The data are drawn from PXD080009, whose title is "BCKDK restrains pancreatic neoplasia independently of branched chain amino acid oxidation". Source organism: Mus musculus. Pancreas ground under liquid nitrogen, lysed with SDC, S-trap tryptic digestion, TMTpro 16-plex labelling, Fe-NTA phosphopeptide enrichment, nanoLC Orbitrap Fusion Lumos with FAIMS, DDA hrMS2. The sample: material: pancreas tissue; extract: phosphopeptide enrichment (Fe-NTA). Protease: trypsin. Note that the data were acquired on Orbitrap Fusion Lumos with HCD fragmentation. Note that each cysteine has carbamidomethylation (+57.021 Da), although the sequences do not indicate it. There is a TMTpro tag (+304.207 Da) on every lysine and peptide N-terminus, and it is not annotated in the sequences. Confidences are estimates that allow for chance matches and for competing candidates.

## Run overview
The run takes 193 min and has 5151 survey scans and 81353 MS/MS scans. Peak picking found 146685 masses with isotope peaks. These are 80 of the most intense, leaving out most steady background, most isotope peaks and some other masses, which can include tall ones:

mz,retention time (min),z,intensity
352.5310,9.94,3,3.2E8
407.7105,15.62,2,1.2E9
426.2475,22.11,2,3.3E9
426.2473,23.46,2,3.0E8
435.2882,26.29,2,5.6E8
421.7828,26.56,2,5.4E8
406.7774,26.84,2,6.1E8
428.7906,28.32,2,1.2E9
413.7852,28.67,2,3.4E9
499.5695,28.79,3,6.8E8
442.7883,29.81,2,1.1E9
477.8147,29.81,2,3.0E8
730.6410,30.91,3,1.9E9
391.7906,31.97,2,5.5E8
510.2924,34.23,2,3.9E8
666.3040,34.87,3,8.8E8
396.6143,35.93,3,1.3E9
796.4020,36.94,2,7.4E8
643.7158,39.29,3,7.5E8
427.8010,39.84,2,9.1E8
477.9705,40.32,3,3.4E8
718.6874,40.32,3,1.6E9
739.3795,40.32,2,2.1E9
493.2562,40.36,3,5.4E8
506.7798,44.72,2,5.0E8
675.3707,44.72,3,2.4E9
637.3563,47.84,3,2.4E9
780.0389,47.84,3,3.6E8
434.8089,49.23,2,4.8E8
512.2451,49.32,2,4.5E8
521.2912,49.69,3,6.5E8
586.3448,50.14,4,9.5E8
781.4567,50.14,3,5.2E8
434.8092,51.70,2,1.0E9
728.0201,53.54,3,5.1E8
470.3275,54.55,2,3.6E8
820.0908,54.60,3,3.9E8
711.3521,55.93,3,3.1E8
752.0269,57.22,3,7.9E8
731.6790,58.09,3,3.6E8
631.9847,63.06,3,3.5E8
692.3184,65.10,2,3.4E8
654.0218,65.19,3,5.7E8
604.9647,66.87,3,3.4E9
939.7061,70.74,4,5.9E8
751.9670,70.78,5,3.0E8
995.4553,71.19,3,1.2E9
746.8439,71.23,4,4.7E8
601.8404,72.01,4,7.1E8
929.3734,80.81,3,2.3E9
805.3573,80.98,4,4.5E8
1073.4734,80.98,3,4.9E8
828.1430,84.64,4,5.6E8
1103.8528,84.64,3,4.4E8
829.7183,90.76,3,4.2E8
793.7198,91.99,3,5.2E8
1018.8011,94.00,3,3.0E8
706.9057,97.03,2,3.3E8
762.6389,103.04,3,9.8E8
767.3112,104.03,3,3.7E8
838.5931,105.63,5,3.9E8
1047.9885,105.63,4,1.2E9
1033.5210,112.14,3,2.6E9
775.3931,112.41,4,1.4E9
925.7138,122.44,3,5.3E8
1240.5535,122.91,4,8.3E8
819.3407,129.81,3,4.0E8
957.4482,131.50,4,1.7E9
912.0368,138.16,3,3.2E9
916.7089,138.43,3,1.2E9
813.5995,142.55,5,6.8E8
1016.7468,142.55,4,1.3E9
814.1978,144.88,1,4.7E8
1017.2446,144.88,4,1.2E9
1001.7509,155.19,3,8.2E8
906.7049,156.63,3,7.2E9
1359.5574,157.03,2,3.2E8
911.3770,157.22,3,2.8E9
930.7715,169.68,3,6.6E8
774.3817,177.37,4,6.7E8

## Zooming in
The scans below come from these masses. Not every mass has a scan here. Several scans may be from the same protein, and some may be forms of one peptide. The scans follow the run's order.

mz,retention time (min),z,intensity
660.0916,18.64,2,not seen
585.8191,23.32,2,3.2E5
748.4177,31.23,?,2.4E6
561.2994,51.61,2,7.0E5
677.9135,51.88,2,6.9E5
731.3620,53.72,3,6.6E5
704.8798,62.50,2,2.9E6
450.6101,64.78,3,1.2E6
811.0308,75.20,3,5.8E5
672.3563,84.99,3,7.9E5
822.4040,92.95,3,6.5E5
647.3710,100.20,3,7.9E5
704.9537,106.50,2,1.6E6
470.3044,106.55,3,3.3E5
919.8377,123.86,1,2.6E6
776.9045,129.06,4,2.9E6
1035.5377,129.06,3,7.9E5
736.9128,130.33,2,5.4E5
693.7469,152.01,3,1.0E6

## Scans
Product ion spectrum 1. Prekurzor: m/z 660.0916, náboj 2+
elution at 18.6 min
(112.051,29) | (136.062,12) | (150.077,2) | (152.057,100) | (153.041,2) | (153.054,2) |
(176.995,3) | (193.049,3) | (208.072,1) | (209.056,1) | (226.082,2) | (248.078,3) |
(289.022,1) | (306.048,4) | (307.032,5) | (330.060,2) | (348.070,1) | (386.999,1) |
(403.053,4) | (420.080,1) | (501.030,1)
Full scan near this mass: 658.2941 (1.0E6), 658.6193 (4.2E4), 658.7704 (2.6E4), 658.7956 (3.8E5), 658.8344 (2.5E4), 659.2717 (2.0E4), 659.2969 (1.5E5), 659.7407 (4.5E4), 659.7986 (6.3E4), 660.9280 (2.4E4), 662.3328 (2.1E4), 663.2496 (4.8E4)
Fragment assignments: no ion series assigned
Matches: no reliable match

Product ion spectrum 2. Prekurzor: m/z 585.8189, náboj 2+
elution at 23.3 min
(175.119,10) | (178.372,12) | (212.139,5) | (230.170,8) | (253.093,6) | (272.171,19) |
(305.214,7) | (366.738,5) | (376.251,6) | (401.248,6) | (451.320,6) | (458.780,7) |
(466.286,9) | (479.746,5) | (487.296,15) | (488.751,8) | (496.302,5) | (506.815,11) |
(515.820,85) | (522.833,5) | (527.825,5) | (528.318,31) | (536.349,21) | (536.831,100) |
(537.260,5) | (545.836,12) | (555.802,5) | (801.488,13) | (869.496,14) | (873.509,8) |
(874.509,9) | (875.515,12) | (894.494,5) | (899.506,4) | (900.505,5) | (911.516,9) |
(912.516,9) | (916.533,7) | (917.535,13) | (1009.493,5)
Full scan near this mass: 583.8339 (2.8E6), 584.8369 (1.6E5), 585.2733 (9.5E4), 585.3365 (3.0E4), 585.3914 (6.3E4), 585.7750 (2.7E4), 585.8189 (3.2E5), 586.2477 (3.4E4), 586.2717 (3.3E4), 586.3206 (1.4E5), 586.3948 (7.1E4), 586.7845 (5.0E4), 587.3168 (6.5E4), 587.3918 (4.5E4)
Fragment assignments:
175.119,y1
272.171,y2
305.214,cleaved tag
366.738,b4^2
376.251,b1
401.248,b5-H3PO4^2
536.831,precursor-H3PO4^2
801.488,b5-H3PO4
Matches:
* AVTRS[Phospho]PR [highly likely, 95%]

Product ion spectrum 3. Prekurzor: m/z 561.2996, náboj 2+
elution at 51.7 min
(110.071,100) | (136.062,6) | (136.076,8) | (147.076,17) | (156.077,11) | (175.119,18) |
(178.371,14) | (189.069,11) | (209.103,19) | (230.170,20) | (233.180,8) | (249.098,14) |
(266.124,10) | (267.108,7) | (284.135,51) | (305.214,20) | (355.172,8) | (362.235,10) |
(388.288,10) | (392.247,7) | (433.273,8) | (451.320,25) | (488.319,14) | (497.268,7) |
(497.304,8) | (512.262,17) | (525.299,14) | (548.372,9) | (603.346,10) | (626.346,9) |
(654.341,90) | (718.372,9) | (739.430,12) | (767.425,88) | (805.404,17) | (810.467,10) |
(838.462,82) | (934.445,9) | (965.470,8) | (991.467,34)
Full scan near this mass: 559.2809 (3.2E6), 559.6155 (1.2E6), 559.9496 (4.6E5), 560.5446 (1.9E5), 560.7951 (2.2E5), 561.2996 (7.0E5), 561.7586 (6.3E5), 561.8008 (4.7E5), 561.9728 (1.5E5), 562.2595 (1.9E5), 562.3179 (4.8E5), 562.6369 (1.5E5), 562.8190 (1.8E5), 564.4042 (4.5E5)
Fragment assignments:
110.071,H immonium
136.076,Y immonium
147.076,y1
209.103,internal-AH
266.124,y2-H2O
267.108,y2-NH3
284.135,y2
305.214,cleaved tag
355.172,y3
362.235,b1
497.304,a2
525.299,b2
626.346,a3
654.341,b3
739.430,a4
767.425,b4
810.467,a5
838.462,b5
Matches:
* GYELAHQ [almost certain, 99%]

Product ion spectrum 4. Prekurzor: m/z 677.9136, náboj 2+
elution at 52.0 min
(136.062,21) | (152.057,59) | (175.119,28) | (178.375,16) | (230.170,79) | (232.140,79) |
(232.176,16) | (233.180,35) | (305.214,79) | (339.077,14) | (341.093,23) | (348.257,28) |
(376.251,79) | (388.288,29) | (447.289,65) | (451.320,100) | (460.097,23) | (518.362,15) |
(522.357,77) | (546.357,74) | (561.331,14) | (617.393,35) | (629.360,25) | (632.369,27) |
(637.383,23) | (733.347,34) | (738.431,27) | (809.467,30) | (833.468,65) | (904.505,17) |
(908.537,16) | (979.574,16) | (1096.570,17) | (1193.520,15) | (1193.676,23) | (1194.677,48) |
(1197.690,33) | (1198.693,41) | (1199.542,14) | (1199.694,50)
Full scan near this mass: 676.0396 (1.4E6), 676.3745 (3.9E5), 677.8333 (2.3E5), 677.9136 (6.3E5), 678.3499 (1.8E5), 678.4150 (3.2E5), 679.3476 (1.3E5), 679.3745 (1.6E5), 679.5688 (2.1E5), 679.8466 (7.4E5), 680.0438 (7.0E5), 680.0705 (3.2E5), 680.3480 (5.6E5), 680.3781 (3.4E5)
Fragment assignments:
305.214,cleaved tag
348.257,a1
376.251,b1
447.289,b2
451.320,y1
518.362,a3
522.357,y2
546.357,b3
617.393,b4
637.383,y3
738.431,y4
809.467,y5
833.468,b6
904.505,b7
908.537,y6
979.574,y7
Matches:
* AAVATDAK [almost certain, 99%]

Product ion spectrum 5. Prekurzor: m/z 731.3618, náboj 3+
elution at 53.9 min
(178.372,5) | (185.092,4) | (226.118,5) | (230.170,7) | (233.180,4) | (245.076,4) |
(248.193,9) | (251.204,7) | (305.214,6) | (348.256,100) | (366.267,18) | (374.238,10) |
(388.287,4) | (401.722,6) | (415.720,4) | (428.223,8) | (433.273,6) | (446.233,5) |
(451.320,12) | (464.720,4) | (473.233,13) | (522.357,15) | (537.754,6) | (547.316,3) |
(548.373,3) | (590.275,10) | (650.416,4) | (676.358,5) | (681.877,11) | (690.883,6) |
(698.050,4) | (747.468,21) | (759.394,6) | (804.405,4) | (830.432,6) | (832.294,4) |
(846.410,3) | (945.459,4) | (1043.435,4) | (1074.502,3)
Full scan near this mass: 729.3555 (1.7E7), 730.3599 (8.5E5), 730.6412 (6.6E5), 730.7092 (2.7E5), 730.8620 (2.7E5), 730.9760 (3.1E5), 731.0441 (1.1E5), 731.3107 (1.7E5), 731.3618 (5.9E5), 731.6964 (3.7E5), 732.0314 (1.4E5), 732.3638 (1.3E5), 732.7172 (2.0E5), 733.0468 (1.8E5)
Fragment assignments:
305.214,cleaved tag
374.238,y4^2
433.273,b1
451.320,y1
522.357,y2
547.316,b2
650.416,y3
676.358,b3
747.468,y4
759.394,b4-H3PO4
830.432,b5-H3PO4
945.459,b6-H3PO4
1043.435,b6
1074.502,b7-H3PO4
Matches:
* QNET[Phospho]ADEATTPQAK [almost certain, 99%]

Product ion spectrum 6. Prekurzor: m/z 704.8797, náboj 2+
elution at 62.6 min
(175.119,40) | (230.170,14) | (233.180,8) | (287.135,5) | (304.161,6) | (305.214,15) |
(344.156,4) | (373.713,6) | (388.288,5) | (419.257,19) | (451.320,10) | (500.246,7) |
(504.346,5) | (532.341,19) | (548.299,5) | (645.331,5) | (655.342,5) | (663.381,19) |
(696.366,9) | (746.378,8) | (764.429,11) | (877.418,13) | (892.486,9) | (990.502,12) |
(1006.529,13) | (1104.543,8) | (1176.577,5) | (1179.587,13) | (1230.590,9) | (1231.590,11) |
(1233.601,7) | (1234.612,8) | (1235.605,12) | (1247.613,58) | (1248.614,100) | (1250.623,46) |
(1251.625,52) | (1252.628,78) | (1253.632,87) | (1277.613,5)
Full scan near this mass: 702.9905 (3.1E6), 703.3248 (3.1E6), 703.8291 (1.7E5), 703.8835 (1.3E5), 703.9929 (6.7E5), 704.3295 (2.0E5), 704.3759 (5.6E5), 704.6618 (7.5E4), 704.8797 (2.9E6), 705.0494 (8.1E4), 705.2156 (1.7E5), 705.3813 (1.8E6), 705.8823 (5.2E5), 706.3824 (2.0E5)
Fragment assignments:
175.119,y1
287.135,y2-NH3
304.161,y2
305.214,cleaved tag
344.156,internal-TQN
419.257,b1
500.246,y4-NH3
504.346,a2
532.341,b2
645.331,y5
663.381,b3
696.366,precursor-NH3^2
746.378,y6
764.429,b4
877.418,y7
892.486,b5
990.502,y8
1006.529,b6
Matches:
* NIMTQNVER [almost certain, 99%]

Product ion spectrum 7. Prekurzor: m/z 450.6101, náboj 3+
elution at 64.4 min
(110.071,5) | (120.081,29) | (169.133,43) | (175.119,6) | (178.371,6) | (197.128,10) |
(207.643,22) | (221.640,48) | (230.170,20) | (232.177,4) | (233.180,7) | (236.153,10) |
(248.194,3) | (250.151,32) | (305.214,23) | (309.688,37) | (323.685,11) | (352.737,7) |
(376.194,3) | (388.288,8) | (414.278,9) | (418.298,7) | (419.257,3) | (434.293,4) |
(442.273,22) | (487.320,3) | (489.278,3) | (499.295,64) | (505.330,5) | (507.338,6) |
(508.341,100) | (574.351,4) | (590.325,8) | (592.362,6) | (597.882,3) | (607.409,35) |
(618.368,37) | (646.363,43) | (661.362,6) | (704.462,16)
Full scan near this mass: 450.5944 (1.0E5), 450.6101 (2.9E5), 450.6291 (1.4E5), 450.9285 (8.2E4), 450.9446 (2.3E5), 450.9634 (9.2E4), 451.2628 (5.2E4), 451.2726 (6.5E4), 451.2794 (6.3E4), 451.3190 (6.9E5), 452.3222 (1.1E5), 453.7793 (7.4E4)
Fragment assignments:
110.071,H immonium
120.081,F immonium
169.133,internal-PV-CO
197.128,internal-PV
221.640,b1^2
250.151,b2^2
305.214,cleaved tag
323.685,b3^2
352.737,y4^2
414.278,a1
434.293,y1-NH3
442.273,b1
499.295,b2
508.341,y2
607.409,y3
618.368,a3
646.363,b3
704.462,y4
Matches:
* HGFPVGK [almost certain, 98%]

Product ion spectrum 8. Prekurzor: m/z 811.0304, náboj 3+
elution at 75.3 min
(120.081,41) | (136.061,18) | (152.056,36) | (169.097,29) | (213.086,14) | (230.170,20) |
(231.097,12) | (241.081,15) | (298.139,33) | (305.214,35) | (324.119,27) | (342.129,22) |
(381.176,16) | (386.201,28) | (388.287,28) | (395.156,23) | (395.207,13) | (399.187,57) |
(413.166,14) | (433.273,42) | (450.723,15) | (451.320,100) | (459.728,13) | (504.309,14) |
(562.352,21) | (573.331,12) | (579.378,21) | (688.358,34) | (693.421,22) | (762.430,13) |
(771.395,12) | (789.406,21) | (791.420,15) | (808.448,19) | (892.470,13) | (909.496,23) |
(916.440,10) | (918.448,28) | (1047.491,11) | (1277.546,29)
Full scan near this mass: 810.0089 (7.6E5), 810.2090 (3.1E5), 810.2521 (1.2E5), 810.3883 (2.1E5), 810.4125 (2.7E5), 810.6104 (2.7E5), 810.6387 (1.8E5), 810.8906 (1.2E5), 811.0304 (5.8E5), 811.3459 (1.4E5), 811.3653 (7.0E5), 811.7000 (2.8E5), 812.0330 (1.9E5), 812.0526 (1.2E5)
Fragment assignments:
120.081,F immonium
213.086,internal-TE-H2O
231.097,internal-TE
305.214,cleaved tag
433.273,b1
451.320,y1
504.309,b2
562.352,y2-NH3
573.331,b3-H3PO4
579.378,y2
688.358,b4-H3PO4
693.421,y3
789.406,b5-H3PO4
791.420,y4-NH3
808.448,y4
892.470,y5-NH3
909.496,y5
918.448,b6-H3PO4
1047.491,b7-H3PO4
1277.546,b9-H3PO4
Matches:
* QAS[Phospho]DTEEDDFTDNQK [highly likely, 95%]

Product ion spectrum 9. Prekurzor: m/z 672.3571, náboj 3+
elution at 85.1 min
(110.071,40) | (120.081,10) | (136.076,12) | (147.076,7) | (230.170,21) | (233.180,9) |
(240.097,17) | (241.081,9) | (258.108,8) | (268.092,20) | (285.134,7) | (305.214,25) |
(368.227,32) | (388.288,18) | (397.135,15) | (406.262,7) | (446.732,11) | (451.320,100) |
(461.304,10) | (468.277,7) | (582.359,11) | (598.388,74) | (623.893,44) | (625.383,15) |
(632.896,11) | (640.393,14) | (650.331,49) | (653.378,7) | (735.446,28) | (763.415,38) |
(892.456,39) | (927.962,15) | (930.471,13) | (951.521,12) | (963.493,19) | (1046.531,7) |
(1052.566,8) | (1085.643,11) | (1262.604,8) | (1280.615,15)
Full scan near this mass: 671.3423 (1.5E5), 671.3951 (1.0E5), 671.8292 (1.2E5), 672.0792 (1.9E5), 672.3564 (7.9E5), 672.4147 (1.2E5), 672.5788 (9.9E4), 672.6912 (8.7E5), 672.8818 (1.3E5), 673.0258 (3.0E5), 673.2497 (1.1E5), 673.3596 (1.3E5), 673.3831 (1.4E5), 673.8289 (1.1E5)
Fragment assignments:
110.071,H immonium
120.081,F immonium
285.134,internal-HF
305.214,cleaved tag
368.227,y3^2
406.262,b1
451.320,y1
598.388,y2
650.331,b3
735.446,y3
763.415,b4
892.456,b5
951.521,y5
963.493,b6
1046.531,b7-H2O
1052.566,y6
1262.604,b9-H2O
1280.615,b9
Matches:
* TEDLEATSEHFK [almost certain, 99%]

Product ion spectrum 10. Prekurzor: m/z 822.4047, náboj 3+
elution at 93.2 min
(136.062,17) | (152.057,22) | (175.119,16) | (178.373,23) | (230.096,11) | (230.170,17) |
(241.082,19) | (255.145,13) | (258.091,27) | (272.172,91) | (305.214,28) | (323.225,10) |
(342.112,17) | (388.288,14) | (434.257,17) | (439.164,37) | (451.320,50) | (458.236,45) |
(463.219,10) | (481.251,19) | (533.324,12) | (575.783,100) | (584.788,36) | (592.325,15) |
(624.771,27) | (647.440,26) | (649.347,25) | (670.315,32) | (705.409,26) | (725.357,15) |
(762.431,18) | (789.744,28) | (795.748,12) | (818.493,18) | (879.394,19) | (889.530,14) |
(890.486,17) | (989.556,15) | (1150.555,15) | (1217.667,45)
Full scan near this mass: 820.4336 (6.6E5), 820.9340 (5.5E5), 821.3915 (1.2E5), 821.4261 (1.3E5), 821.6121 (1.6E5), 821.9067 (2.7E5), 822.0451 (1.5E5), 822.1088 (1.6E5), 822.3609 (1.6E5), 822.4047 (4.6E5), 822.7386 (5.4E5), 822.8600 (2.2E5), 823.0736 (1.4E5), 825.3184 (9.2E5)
Fragment assignments:
175.119,y1
255.145,y2-NH3
272.172,y2
305.214,cleaved tag
458.236,y4
575.783,y11-H3PO4^2
624.771,y11^2
649.347,b4
670.315,y6
762.431,b5
789.744,precursor-H3PO4^3
890.486,b6
989.556,b7
1150.555,y11-H3PO4
1217.667,b9
Matches:
* SEGALQVLDPGSRT[Phospho]PDGEPR [about even, 55%]
* SEGALQVLDPGS[Phospho]RTPDGEPR [less likely, 30%]
The doubt is over which residue is modified.

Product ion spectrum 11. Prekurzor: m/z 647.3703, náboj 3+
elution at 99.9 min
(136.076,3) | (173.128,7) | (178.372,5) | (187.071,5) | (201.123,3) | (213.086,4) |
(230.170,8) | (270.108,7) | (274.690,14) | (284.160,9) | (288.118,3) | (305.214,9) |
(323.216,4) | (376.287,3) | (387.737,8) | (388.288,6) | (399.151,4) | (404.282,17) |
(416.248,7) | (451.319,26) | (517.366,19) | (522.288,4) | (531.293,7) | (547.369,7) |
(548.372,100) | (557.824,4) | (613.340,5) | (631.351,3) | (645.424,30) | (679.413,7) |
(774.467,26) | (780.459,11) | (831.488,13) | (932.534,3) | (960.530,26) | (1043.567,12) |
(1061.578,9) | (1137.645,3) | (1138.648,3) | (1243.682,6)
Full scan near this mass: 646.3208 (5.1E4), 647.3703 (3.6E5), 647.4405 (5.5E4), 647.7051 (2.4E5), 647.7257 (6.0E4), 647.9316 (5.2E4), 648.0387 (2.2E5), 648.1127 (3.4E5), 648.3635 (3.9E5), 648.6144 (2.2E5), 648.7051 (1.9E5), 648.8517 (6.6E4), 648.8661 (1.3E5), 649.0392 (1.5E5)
Fragment assignments:
173.128,internal-TV-CO
187.071,internal-EG
201.123,internal-TV
270.108,internal-GET-H2O
274.690,y2^2
288.118,internal-GET
305.214,cleaved tag
376.287,a1
404.282,b1
451.319,y1
517.366,b2
548.372,y2
645.424,b3
679.413,y3
774.467,b4
780.459,y4
831.488,b5
932.534,a6
960.530,b6
1043.567,b7-H2O
1061.578,b7
1243.682,b9-H2O
Matches:
* VLQEGETVTMPK [almost certain, 99%]

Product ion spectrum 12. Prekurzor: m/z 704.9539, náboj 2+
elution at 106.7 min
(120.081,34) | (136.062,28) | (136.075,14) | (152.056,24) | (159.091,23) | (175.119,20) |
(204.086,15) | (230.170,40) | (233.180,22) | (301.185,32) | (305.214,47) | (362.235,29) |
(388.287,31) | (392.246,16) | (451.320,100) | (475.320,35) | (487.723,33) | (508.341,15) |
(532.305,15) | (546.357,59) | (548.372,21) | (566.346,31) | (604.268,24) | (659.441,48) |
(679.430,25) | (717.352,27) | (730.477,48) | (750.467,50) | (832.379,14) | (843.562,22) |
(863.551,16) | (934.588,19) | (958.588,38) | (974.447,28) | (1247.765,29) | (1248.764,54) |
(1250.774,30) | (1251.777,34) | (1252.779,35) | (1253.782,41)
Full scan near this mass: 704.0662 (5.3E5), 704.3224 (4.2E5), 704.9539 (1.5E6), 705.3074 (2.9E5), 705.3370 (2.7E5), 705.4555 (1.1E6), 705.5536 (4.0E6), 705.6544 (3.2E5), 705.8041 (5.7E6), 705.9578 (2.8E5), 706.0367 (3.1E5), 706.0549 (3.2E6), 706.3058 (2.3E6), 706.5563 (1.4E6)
Fragment assignments:
305.214,cleaved tag
362.235,b1
451.320,y1
475.320,b2
546.357,b3
566.346,y2
659.441,b4
679.430,y3
730.477,b5
750.467,y4
843.562,b6
863.551,y5
934.588,y6
958.588,b7
Matches:
* GLAIALDK [almost certain, 99%]

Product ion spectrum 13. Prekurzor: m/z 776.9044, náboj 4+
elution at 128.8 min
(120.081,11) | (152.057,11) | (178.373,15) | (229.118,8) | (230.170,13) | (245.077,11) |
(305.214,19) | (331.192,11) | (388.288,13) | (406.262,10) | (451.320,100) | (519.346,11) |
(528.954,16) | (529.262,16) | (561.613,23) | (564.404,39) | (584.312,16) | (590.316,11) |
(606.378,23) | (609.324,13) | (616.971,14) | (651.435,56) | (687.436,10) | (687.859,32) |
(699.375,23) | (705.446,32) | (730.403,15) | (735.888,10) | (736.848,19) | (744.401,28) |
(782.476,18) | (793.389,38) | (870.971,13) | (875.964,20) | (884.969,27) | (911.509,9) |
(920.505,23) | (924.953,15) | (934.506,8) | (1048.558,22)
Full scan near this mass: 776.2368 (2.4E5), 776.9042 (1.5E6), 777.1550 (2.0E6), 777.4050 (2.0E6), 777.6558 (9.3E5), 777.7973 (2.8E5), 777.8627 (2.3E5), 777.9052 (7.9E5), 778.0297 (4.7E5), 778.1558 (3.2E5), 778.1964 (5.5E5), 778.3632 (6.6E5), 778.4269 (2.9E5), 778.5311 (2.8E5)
Fragment assignments:
229.118,internal-LD
245.077,internal-DE
305.214,cleaved tag
331.192,b3-H3PO4^2
451.320,y1
529.262,b10^3
561.613,b11^3
564.404,y2
609.324,internal-PPSVLD
651.435,y3
687.859,b9-H3PO4^2
736.848,b9^2
744.401,b10-H3PO4^2
782.476,y4
793.389,b10^2
884.969,b13-H3PO4^2
924.953,b13-H2O^2
934.506,b14-H3PO4^2
1048.558,b16-H3PO4^2
Matches:
* RMS[Phospho]LEGREELPPSVLDEMSLK [almost certain, 99%]

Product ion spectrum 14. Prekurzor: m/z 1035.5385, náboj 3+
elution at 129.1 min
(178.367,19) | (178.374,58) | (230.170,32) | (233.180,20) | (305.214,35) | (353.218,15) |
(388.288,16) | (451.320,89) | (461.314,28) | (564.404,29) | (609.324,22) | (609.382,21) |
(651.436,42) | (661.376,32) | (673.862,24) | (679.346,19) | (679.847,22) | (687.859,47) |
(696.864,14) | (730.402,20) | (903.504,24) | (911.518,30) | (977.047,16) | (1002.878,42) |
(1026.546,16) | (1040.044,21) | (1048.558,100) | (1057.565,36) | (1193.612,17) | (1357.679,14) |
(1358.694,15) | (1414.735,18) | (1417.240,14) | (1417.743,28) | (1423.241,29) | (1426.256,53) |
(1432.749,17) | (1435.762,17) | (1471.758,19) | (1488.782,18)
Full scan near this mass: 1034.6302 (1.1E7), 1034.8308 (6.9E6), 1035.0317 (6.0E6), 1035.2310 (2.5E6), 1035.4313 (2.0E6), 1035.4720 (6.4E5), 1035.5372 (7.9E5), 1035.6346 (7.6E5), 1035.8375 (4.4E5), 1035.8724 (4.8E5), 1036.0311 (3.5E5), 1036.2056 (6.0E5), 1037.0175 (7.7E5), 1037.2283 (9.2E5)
Fragment assignments:
305.214,cleaved tag
451.320,y1
461.314,b1
564.404,y2
609.324,internal-PPSVLD
651.436,y3
661.376,b3-H3PO4
687.859,b9-H3PO4^2
903.504,b5-H3PO4
911.518,y5
1002.878,precursor-H3PO4^3
1026.546,y6
1048.558,b16-H3PO4^2
Matches:
* RMS[Phospho]LEGREELPPSVLDEMSLK [about even, 45%]
* RMSLEGREELPPS[Phospho]VLDEMSLK [about even, 40%]
The doubt is over which residue is modified.

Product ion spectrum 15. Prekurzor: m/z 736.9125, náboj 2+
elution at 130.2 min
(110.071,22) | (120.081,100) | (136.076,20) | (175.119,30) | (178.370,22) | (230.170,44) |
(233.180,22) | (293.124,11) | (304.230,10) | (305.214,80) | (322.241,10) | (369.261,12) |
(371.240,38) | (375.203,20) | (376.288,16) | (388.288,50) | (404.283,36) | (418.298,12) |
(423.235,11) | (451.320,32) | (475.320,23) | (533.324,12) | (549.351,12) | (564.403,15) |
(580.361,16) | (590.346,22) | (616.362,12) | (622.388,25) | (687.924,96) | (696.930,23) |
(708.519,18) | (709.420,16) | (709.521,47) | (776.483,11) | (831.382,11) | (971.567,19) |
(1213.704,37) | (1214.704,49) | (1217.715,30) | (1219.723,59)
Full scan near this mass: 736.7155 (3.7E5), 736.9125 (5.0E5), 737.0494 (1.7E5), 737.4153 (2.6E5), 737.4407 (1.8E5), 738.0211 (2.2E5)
Fragment assignments:
120.081,F immonium
175.119,y1
305.214,cleaved tag
371.240,y3
376.288,a1
404.283,b1
475.320,b2
622.388,b3
687.924,precursor-H3PO4^2
971.567,y9-H3PO4
Matches:
* VAFISLS[Phospho]PVR [less likely, 30%]
* VAFIS[Phospho]LSPVR [less likely, 25%]
The doubt is over which residue is modified.

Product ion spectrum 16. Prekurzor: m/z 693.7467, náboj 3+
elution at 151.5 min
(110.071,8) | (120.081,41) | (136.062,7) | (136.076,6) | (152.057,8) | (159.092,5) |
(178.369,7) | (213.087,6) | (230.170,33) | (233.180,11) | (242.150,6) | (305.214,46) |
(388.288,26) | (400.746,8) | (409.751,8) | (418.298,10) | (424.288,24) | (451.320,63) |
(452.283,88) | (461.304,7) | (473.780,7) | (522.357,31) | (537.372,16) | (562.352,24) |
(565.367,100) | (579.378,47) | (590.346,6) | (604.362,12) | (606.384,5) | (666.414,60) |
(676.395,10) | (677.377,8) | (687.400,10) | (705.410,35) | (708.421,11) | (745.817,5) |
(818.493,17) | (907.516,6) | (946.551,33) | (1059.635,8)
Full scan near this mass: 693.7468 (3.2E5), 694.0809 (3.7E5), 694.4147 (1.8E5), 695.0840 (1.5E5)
Fragment assignments:
305.214,cleaved tag
418.298,b1
451.320,y1
522.357,y2
562.352,y3-NH3
579.378,y3
604.362,b3
687.400,b4-H2O
705.410,b4
708.421,y4
818.493,b5
907.516,y6
946.551,b6
1059.635,b7
Matches:
* LADTLQILAQEGAK [almost certain, 99%]

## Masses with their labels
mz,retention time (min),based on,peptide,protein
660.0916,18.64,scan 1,unknown,-
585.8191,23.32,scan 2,AVTRS[Phospho]PR,Kank3
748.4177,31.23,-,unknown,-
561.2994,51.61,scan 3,GYELAHQ,Ggt1
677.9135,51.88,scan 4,AAVATDAK,Ggt1
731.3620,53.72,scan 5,QNET[Phospho]ADEATTPQAK,Nolc1
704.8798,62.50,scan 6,NIMTQNVER,Vamp8
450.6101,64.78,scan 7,HGFPVGK,Ggt1
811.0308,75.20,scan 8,QAS[Phospho]DTEEDDFTDNQK,Ubn2
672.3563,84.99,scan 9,TEDLEATSEHFK,Vamp8
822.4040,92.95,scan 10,SEGALQVLDPGSRT[Phospho]PDGEPR (site uncertain),Kank3
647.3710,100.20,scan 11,VLQEGETVTMPK,Ggt1
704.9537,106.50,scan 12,GLAIALDK,Ggt1
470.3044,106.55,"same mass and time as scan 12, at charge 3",GLAIALDK,Ggt1
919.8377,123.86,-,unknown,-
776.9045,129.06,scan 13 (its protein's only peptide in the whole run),RMS[Phospho]LEGREELPPSVLDEMSLK,Casp8 (rests on one peptide)
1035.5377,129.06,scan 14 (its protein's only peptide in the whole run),RMS[Phospho]LEGREELPPSVLDEMSLK (site uncertain),Casp8 (rests on one peptide)
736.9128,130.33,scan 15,VAFISLS[Phospho]PVR (only a guess),"Ubn2, if the peptide is right"
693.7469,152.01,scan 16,LADTLQILAQEGAK,Ggt1

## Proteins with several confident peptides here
- Scans 2 and 10: 2 peptides of KN motif and ankyrin repeat domain-containing protein 3 (Kank3, Q9Z1P7). These scans cover residues 155-161 and 279-298 of its 791 residues.
- Scans 3, 4, 7, 11, 12 and 16: 6 peptides of Glutathione hydrolase 1 proenzyme (Ggt1, Q60928). These scans cover residues 40-47, 139-145, 165-179 and 200-225 of its 568 residues.
- Scans 6 and 9: 2 peptides of Vesicle-associated membrane protein 8 (Vamp8, O70404). These scans cover residues 25-33 and 48-59 of its 101 residues.